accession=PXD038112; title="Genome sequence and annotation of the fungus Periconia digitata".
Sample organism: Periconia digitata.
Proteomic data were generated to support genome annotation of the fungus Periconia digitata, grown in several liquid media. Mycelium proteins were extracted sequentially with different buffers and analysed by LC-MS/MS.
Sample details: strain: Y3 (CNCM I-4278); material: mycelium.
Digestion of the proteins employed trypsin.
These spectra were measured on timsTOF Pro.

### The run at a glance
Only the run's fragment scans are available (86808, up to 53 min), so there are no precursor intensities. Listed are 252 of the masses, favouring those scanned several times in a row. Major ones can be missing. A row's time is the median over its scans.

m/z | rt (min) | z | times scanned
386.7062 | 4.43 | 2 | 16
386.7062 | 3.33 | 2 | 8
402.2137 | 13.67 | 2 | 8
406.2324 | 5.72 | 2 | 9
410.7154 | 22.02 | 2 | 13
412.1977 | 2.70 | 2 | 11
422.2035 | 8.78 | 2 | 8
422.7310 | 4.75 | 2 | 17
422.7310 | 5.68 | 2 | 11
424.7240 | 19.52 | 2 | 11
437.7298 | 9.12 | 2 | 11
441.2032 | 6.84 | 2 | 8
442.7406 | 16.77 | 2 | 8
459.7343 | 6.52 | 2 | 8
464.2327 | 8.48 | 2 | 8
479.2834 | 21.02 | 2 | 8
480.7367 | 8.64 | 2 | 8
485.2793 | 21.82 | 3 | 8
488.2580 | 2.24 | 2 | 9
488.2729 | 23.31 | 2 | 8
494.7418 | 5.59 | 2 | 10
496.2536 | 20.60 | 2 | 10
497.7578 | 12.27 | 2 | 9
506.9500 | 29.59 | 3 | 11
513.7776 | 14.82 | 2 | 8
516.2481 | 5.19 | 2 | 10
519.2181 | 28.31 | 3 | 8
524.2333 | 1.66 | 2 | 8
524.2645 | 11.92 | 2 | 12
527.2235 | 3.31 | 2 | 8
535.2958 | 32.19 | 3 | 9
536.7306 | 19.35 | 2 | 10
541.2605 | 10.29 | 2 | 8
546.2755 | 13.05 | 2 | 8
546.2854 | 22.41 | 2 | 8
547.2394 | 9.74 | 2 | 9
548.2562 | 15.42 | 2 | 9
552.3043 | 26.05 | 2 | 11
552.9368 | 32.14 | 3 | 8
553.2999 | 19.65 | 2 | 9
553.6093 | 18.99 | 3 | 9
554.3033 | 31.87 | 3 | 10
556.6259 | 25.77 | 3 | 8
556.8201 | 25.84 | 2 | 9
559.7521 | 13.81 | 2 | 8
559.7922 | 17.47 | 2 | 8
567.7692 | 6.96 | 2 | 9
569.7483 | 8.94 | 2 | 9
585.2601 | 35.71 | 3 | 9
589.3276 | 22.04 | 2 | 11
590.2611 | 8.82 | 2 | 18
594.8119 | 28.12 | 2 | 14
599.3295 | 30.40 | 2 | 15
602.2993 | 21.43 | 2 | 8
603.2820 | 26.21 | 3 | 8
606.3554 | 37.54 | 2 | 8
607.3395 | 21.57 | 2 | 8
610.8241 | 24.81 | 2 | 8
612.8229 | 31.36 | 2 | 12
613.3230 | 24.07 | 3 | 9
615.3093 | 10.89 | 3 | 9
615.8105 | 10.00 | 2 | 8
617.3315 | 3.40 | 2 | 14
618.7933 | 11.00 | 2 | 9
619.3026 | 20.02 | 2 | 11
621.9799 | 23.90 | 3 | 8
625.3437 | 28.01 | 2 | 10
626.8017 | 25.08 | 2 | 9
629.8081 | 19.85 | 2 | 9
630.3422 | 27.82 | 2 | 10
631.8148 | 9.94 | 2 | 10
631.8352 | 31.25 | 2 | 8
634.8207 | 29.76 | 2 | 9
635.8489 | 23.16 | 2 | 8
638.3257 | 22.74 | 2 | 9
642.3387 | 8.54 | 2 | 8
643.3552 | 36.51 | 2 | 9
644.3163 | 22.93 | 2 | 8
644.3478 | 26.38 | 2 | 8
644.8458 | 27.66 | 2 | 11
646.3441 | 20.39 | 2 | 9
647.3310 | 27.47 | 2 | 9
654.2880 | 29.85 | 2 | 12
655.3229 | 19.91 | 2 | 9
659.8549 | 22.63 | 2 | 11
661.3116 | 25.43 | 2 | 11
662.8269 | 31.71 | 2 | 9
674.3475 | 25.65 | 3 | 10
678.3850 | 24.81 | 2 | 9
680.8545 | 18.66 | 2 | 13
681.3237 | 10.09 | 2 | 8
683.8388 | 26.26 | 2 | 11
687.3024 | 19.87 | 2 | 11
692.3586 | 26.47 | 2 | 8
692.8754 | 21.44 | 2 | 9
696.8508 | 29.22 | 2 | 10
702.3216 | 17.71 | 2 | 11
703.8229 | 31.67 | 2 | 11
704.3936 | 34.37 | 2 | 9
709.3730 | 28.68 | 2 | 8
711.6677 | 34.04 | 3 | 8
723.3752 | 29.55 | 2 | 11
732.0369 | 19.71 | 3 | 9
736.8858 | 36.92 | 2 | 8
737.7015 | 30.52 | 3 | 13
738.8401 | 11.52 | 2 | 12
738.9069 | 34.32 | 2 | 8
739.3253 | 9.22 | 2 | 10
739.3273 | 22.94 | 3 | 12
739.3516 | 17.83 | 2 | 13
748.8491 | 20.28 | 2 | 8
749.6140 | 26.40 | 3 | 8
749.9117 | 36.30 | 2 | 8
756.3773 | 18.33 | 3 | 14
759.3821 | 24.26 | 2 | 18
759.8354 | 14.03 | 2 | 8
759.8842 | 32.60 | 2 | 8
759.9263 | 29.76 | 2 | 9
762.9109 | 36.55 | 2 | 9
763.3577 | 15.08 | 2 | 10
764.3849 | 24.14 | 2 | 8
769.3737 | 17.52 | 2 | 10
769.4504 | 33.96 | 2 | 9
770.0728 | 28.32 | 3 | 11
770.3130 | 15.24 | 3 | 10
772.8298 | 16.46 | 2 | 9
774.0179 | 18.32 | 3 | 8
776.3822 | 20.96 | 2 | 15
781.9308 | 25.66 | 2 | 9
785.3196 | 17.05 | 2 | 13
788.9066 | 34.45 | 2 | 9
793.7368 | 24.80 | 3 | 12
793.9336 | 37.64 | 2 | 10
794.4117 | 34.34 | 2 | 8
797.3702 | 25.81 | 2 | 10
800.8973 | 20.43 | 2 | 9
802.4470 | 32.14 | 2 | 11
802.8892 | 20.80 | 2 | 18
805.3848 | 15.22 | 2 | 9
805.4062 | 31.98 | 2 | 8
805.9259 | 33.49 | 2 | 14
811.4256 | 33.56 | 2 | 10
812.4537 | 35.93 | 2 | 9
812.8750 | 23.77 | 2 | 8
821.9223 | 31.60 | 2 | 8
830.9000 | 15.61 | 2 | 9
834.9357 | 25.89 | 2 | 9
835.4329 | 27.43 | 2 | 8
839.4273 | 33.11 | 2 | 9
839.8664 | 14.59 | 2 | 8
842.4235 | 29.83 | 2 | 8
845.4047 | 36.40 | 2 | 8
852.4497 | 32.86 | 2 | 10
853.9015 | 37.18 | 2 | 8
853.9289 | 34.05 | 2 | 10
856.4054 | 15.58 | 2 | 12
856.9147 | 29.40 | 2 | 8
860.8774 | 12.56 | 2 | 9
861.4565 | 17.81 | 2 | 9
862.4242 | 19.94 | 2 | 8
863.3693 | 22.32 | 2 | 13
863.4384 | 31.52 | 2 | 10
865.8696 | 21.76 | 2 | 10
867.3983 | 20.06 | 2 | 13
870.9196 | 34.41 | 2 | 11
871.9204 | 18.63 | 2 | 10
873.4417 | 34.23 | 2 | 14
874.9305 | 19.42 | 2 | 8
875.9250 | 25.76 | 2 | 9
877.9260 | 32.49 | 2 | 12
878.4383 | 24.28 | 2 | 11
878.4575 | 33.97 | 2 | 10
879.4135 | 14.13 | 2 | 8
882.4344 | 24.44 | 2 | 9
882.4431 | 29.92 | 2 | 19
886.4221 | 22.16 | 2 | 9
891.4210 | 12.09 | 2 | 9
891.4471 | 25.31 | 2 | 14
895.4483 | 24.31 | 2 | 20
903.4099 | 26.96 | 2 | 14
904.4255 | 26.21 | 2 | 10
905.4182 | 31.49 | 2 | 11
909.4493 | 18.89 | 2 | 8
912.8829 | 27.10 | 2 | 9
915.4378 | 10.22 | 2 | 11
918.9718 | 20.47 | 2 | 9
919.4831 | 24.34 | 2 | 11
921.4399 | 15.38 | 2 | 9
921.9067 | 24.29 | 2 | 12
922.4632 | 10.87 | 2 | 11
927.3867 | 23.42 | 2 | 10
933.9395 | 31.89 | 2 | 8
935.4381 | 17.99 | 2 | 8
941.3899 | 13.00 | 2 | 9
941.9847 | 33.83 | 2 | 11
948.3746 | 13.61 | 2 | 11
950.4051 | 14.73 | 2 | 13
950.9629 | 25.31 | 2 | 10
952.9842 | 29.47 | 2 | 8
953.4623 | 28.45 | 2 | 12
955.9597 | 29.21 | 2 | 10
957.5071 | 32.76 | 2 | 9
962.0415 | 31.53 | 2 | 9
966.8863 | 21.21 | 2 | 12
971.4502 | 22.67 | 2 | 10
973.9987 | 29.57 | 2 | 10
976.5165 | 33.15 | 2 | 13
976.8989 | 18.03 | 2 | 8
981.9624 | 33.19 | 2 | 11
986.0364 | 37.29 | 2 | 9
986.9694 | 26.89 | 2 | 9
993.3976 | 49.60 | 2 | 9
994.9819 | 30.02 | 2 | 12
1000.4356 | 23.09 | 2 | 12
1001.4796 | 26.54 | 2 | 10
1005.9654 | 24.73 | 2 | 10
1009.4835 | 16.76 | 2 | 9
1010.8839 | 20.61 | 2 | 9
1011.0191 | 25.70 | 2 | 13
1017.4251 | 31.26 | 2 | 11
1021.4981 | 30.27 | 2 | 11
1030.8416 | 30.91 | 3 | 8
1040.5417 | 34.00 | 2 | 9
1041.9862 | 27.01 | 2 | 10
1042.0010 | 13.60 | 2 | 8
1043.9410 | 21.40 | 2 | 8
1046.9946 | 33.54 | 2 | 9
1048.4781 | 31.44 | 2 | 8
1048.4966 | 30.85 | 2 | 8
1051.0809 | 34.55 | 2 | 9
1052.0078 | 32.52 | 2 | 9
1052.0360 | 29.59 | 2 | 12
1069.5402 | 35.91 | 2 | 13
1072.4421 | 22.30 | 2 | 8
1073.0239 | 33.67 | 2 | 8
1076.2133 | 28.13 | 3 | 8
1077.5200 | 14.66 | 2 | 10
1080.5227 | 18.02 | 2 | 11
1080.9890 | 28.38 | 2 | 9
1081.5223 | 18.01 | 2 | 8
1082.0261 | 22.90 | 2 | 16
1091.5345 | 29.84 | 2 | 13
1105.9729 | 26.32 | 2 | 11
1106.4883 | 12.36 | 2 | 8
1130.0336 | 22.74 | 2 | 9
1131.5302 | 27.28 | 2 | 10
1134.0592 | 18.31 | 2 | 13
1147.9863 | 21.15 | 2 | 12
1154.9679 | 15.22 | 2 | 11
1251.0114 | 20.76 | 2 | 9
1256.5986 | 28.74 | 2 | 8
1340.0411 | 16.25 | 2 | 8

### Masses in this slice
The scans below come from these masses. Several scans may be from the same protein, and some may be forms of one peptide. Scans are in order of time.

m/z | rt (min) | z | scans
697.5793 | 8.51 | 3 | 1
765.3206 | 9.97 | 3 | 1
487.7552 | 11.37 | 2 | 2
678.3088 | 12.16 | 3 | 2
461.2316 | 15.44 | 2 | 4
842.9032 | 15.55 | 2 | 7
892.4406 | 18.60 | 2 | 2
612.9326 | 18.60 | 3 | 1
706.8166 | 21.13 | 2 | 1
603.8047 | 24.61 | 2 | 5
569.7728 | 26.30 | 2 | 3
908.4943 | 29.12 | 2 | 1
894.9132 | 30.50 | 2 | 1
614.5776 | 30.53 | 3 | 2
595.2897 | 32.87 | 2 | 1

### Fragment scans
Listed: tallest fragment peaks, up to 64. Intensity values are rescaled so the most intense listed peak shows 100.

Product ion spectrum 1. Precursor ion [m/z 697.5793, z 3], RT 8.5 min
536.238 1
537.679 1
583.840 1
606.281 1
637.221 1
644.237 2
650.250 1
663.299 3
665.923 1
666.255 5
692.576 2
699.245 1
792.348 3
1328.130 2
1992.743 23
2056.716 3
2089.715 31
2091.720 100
Candidates, best first: unidentified

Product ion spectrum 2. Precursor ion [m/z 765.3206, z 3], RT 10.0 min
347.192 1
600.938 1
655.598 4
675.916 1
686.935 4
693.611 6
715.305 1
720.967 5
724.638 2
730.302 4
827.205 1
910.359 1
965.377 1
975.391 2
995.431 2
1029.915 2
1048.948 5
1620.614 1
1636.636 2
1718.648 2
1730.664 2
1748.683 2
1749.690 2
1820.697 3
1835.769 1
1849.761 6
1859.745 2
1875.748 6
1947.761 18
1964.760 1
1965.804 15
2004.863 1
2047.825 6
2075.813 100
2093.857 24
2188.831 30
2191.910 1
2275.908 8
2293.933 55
Candidates, best first:
#1 AEGADGGANAEEHHENETQQIS: doubtful
What each peak is: 347.192 y3; 1965.804 y18; 2093.857 y20; 1718.648 b17; 910.359 b18 2+; 1947.761 b19; 2075.813 b20; 965.377 b19-H2O 2+; 2047.825 a20; 2293.933 precursor

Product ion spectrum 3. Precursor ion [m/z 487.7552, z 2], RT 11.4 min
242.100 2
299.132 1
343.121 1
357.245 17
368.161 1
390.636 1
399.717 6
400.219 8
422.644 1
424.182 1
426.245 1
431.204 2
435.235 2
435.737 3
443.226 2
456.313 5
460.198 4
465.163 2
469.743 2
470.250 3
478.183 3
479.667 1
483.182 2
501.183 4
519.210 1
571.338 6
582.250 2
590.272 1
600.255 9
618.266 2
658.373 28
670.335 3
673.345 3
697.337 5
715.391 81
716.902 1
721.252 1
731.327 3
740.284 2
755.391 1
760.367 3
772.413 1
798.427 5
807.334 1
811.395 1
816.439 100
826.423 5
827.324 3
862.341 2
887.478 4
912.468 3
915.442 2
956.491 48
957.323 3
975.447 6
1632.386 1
Candidates, best first:
#1 SATGSDVPIK: confident
What each peak is: 357.245 y3; 456.313 y4; 571.338 y5; 658.373 y6; 715.391 y7; 816.439 y8; 887.478 y9; 618.266 b7; 798.427 y8-H2O; 399.717 y8-H2O 2+; 435.235 y9-H2O 2+; 299.132 b4-H2O; 501.183 b6-H2O; 600.255 b7-H2O; 590.272 a7

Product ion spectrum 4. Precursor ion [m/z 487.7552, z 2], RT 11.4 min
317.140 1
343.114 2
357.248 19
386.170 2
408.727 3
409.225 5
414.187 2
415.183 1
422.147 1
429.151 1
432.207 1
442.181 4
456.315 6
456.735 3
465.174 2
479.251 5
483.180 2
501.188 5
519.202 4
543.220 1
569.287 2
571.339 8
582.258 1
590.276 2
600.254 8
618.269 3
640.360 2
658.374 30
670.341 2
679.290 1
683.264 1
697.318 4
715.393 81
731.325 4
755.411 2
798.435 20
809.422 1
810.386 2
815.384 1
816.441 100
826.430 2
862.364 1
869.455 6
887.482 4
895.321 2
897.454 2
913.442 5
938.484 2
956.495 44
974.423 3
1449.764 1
The same precursor as scan 3 and at about the same time. Shared peaks include that scan's b7, y3, y4, y5, y6, y7, y8 and y9.
Candidates, best first:
#1 SATGSDVPIK: confident
What each peak is: 357.248 y3; 456.315 y4; 571.339 y5; 658.374 y6; 715.393 y7; 816.441 y8; 408.727 y8 2+; 887.482 y9; 317.140 b4; 519.202 b6; 618.269 b7; 640.360 y6-H2O; 798.435 y8-H2O; 386.170 b5-H2O; 501.188 b6-H2O; 600.254 b7-H2O; 697.318 b8-H2O; 810.386 b9-H2O; 590.276 a7; 479.251 precursor-NH3 2+

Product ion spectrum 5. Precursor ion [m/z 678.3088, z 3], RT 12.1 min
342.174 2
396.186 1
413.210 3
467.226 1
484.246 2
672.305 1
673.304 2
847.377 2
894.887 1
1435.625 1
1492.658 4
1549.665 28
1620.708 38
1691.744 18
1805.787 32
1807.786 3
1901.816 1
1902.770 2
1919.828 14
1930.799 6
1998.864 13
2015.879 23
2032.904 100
Candidates, best first:
#1 LNNAAGGGAEGEKNEDMLDK: fairly confident
What each peak is: 1435.625 y13; 1492.658 y14; 1549.665 y15; 1620.708 y16; 1691.744 y17; 1805.787 y18; 1919.828 y19; 342.174 b3; 413.210 b4; 484.246 b5; 894.887 y18-NH3 2+; 1901.816 y19-H2O; 396.186 b4-NH3; 467.226 b5-NH3; 672.305 precursor-H2O 3+; 2032.904 precursor

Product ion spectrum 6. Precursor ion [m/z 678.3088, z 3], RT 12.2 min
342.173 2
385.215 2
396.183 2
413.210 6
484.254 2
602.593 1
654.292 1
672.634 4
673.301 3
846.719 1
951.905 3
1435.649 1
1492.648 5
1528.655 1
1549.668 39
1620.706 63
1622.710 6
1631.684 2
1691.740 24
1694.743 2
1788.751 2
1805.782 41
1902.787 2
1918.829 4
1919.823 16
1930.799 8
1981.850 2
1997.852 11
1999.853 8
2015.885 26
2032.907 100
Same precursor as scan 5 and at about the same time. Shared peaks include that scan's b3, b4, y14, y15, y16, y17, y18 and y19.
Candidates, best first:
#1 LNNAAGGGAEGEKNEDMLDK: fairly confident
What each peak is: 654.292 y11 2+; 1492.648 y14; 1549.668 y15; 1620.706 y16; 1691.740 y17; 1805.782 y18; 1919.823 y19; 342.173 b3; 413.210 b4; 1788.751 y18-NH3; 1902.787 y19-NH3; 951.905 y19-NH3 2+; 396.183 b4-NH3; 385.215 a4; 672.634 precursor-NH3 3+; 2032.907 precursor

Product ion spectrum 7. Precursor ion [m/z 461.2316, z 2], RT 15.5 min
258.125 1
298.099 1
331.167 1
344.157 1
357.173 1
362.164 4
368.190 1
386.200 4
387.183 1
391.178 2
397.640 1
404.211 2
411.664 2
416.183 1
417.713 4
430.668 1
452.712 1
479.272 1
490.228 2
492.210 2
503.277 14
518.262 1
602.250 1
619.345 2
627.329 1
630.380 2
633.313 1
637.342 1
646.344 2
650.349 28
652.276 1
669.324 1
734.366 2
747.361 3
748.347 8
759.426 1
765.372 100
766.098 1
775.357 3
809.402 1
Candidates, best first:
#1 GVDFVQEK: confident
What each peak is: 404.211 y3; 503.277 y4; 650.349 y5; 765.372 y6; 518.262 b5; 775.357 b7; 386.200 y3-H2O; 387.183 y3-NH3; 633.313 y5-NH3; 747.361 y6-H2O; 748.347 y6-NH3; 357.173 internal VQE; 490.228 internal DFVQ

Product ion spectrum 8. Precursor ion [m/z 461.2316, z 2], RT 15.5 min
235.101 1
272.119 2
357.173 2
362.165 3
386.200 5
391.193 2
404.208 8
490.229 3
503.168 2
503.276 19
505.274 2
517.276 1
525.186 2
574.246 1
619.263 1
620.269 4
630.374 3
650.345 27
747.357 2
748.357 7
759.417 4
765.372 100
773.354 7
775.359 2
The same precursor as scan 7 and at about the same time. Recurring here: that scan's b7, y3, y4, y5 and y6.
Candidates, best first:
#1 GVDFVQEK: confident
What each peak is: 404.208 y3; 503.276 y4; 650.345 y5; 765.372 y6; 272.119 b3; 775.359 b7; 386.200 y3-H2O; 747.357 y6-H2O; 748.357 y6-NH3; 357.173 internal VQE; 362.165 internal VDF

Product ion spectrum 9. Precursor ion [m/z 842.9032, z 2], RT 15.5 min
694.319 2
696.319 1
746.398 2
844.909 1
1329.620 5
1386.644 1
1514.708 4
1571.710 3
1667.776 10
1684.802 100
Candidates, best first:
#1 LGQGPQDNESALEQAK: fairly confident
What each peak is: 746.398 y7; 1329.620 y12; 1386.644 y13; 1514.708 y14; 1571.710 y15; 696.319 b7; 1684.802 precursor

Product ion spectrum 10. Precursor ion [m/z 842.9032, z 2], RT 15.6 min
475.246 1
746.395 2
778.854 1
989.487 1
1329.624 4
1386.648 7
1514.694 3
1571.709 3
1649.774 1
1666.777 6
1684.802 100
Same precursor as scan 9 and at about the same time. Recurring here: that scan's y7, y12, y13, y14 and y15.
Candidates, best first:
#1 LGQGPQDNESALEQAK: fairly confident
What each peak is: 475.246 y4; 746.395 y7; 989.487 y9; 1329.624 y12; 1386.648 y13; 1514.694 y14; 1571.709 y15; 1684.802 precursor

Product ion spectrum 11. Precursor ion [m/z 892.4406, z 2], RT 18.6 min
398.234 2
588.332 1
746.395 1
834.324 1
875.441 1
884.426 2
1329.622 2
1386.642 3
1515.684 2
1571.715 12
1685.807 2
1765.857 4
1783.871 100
Relative to scan 9, this peptide measures about 99.07 Da heavier. Recurring here: scan 9's y7, y12, y13 and y15.
Candidates, best first:
#1 VLGQGPQDNESALEQAK: fairly confident
What each peak is: 588.332 y5; 746.395 y7; 875.441 y8; 1329.622 y12; 1386.642 y13; 1571.715 y15; 398.234 b4; 1783.871 precursor

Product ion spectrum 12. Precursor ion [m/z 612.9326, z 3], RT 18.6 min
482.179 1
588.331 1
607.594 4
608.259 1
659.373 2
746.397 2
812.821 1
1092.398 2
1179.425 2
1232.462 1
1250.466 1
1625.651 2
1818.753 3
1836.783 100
Candidates, best first:
#1 VLGQGPQDNESALEQAK and an iron(III) ion in place of three protons (+52.911 Da), position not fixed by the fragments: tentative
What each peak is: 588.331 y5; 659.373 y6; 746.397 y7; 812.821 y15 2+; 1232.462 b12-NH3; 1836.783 precursor

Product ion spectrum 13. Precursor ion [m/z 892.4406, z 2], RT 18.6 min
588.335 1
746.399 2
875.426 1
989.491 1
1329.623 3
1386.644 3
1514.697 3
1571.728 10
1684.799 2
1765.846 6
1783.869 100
The same precursor as scan 11 and at about the same time. Shared peaks include that scan's y5, y7, y12, y13 and y15.
Candidates, best first:
#1 VLGQGPQDNESALEQAK: confident
What each peak is: 588.335 y5; 746.399 y7; 989.491 y9; 1329.623 y12; 1386.644 y13; 1514.697 y14; 1571.728 y15; 1684.799 y16; 1783.869 precursor

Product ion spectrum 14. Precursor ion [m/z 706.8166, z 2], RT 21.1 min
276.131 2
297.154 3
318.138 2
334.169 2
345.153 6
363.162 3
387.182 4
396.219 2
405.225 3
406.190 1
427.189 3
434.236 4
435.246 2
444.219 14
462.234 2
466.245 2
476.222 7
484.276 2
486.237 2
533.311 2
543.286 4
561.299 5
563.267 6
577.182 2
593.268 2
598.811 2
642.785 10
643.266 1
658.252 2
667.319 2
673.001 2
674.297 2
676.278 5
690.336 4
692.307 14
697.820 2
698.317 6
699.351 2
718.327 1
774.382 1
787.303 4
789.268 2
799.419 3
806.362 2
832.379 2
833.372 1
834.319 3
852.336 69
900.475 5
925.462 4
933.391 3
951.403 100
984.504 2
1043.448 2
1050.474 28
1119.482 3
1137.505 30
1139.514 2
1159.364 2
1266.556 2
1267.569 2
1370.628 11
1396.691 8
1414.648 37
Candidates, best first: no reliable match

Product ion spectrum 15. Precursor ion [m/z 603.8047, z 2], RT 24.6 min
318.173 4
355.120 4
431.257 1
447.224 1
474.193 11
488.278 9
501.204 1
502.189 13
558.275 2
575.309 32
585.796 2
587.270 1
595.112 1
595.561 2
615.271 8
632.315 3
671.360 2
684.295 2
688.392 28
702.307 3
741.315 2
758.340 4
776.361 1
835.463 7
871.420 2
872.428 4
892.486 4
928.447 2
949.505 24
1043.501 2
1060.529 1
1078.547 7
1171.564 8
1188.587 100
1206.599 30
Candidates, best first:
#1 QEGGFLSGIGNK: confident
What each peak is: 318.173 y3; 431.257 y4; 488.278 y5; 575.309 y6; 688.392 y7; 835.463 y8; 892.486 y9; 949.505 y10; 1078.547 y11; 632.315 b6; 776.361 b8; 558.275 y6-NH3; 671.360 y7-NH3; 1060.529 y11-H2O; 355.120 b4-NH3; 501.204 b5-H2O; 502.189 b5-NH3; 615.271 b6-NH3; 702.307 b7-NH3; 758.340 b8-H2O; 871.420 b9-H2O; 872.428 b9-NH3; 928.447 b10-H2O; 1206.599 precursor

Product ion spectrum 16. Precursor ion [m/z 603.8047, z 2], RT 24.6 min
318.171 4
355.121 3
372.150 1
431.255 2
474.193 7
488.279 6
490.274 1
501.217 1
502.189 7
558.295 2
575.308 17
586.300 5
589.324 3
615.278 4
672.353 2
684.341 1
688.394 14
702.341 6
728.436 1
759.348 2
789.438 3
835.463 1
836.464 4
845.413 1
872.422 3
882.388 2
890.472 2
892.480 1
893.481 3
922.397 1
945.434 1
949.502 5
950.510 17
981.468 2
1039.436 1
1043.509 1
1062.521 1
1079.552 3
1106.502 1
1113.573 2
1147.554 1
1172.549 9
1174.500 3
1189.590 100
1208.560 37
Same precursor as scan 15 and at about the same time. Shared peaks include that scan's y3, y4, y5, y6, y7, y8, y9 and y10.
Candidates, best first:
#1 QEGGFLSGIGNK: confident
What each peak is: 318.171 y3; 431.255 y4; 488.279 y5; 575.308 y6; 688.394 y7; 835.463 y8; 892.480 y9; 949.502 y10; 372.150 b4; 558.295 y6-NH3; 355.121 b4-NH3; 502.189 b5-NH3; 615.278 b6-NH3; 872.422 b9-NH3

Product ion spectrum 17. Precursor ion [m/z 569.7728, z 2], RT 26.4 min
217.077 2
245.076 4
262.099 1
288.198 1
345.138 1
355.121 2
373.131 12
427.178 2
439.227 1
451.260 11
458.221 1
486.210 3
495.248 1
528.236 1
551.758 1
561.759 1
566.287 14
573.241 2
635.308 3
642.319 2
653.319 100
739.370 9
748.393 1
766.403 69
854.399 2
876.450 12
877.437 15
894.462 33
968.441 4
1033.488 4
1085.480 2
Candidates, best first:
#1 DEQISDYIR: confident
What each peak is: 288.198 y2; 451.260 y3; 566.287 y4; 653.319 y5; 766.403 y6; 894.462 y7; 245.076 b2; 373.131 b3; 486.210 b4; 573.241 b5; 635.308 y5-H2O; 748.393 y6-H2O; 876.450 y7-H2O; 877.437 y7-NH3; 439.227 y7-NH3 2+; 355.121 b3-H2O; 217.077 a2; 345.138 a3; 458.221 a4

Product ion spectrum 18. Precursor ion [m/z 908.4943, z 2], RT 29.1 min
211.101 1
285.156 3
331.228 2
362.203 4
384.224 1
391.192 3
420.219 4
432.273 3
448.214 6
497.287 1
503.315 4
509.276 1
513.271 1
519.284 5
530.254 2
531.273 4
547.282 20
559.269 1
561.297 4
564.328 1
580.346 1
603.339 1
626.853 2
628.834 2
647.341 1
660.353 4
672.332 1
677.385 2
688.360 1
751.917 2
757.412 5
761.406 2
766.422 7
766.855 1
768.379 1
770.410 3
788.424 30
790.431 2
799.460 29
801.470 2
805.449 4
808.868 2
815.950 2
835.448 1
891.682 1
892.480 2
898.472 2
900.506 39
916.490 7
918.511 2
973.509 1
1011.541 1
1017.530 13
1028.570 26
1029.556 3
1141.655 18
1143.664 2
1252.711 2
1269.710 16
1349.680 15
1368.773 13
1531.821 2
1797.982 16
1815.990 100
Candidates, best first:
#1 GQVYVQLQTPQAATALK: confident
What each peak is: 331.228 y3; 432.273 y4; 503.315 y5; 799.460 y8; 900.506 y9; 1028.570 y10; 1141.655 y11; 1269.710 y12; 1368.773 y13; 1531.821 y14; 766.422 y14 2+; 815.950 y15 2+; 285.156 b3; 448.214 b4; 547.282 b5; 788.424 b7; 916.490 b8; 1017.530 b9; 1011.541 y10-NH3; 626.853 y12-NH3 2+; 757.412 y14-H2O 2+; 530.254 b5-NH3; 770.410 b7-H2O; 898.472 b8-H2O; 420.219 a4; 1815.990 precursor; 362.203 internal VYV; 391.192 internal QVY

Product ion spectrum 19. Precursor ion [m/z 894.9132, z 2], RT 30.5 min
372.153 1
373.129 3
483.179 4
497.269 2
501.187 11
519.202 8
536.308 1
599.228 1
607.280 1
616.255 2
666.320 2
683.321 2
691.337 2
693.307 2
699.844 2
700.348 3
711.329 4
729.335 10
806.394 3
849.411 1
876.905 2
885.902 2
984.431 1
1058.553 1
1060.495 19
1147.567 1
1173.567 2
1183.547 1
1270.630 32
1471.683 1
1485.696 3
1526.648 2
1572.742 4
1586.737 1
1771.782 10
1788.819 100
Candidates, best first:
#1 ESSSQPLPDLEQMAEK: fairly confident
What each peak is: 1060.495 y9; 1173.567 y10; 1270.630 y11; 699.844 y12 2+; 1485.696 y13; 1572.742 y14; 519.202 b5; 616.255 b6; 729.335 b7; 1183.547 b11; 691.337 y12-NH3 2+; 373.129 b4-H2O; 501.187 b5-H2O; 599.228 b6-NH3; 711.329 b7-H2O; 885.902 precursor-H2O 2+; 1788.819 precursor; 536.308 internal PLPDL; 700.348 y12 2+ isotope

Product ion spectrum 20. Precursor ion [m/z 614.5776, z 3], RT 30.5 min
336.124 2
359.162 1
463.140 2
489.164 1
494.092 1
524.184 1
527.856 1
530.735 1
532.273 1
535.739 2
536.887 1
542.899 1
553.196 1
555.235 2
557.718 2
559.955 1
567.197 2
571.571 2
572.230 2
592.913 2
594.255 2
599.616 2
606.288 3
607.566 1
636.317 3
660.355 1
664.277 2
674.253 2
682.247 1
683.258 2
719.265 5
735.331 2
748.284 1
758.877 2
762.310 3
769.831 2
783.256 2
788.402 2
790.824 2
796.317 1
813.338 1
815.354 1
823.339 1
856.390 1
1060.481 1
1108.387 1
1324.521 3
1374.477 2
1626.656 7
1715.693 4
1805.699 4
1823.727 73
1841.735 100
Candidates, best first:
#1 ESSSQPLPDLEQMAEK with an iron(III) ion in place of three protons (+52.911 Da) (unlocalised): tentative
What each peak is: 606.288 y5; 735.331 y6; 769.831 y13 2+; 813.338 y14 2+; 571.571 y15 3+; 359.162 y6-H2O 2+; 1841.735 precursor

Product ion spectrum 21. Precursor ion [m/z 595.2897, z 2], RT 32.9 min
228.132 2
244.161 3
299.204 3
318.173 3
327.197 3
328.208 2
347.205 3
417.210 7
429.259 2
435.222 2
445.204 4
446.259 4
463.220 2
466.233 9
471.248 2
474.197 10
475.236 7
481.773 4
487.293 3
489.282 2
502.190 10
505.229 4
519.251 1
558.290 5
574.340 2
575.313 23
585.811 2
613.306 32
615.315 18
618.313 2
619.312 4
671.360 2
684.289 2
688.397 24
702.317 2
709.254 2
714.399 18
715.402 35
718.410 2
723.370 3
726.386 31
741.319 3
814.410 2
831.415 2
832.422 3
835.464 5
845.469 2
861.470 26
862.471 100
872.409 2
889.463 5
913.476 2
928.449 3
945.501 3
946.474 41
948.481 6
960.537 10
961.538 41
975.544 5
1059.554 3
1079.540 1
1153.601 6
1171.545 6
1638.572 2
Compared with scan 15, this peptide measures about 17.03 Da lighter. Shared peaks include that scan's y3, y6, y7 and y8.
Candidates, best first:
#1 (pyro)-QEGGFLSGIGNK: fairly confident
What each peak is: 318.173 y3; 575.313 y6; 688.397 y7; 835.464 y8; 502.190 b5; 702.317 b7; 872.409 b9; 471.248 y5-NH3; 558.290 y6-NH3; 671.360 y7-NH3; 684.289 b7-H2O; 741.319 b8-H2O; 474.197 a5

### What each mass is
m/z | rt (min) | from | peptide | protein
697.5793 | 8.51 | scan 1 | not assigned | -
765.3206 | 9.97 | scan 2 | AEGADGGANAEEHHENETQQIS (only a guess) | RRM domain-containing protein (A0A9W4UIR9), if the peptide is right
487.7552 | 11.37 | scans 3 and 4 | SATGSDVPIK | DNA damage-responsive protein 48 (A0A9W4UU29)
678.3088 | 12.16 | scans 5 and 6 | LNNAAGGGAEGEKNEDMLDK | DNA damage-responsive protein 48 (A0A9W4UU29)
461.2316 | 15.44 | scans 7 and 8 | GVDFVQEK | DNA damage-responsive protein 48 (A0A9W4UU29)
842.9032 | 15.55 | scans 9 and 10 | LGQGPQDNESALEQAK | DNA damage-responsive protein 48 (A0A9W4UU29)
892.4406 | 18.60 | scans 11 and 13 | VLGQGPQDNESALEQAK | DNA damage-responsive protein 48 (A0A9W4UU29)
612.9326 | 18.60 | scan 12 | VLGQGPQDNESALEQAK with an iron(III) ion in place of three protons (+52.911 Da) (unlocalised) (only a guess) | DNA damage-responsive protein 48 (A0A9W4UU29), if the peptide is right
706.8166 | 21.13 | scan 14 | not assigned | -
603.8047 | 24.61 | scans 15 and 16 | QEGGFLSGIGNK | DNA damage-responsive protein 48 (A0A9W4UU29)
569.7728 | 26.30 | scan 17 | DEQISDYIR | DNA damage-responsive protein 48 (A0A9W4UU29)
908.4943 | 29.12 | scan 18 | GQVYVQLQTPQAATALK | RRM domain-containing protein (A0A9W4UIR9)
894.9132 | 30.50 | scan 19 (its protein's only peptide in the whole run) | ESSSQPLPDLEQMAEK | Protein kinase domain-containing protein (A0A9W4UB40) (rests on one peptide)
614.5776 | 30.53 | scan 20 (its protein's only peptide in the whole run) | ESSSQPLPDLEQMAEK and an iron(III) ion in place of three protons (+52.911 Da), position not fixed by the fragments (only a guess) | Protein kinase domain-containing protein (A0A9W4UB40), if the peptide is right (rests on one peptide)
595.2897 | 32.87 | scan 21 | (pyro)-QEGGFLSGIGNK | DNA damage-responsive protein 48 (A0A9W4UU29)

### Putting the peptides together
- Scans 3, 4, 5, 6, 7, 8, 9, 10, 11, 13, 15, 16, 17 and 21: 7 peptides of DNA damage-responsive protein 48 (PDIGIT_LOCUS15059, A0A9W4UU29). These scans cover residues 27-92 and 97-106 of its 115 residues. Scan 12 may belong here too.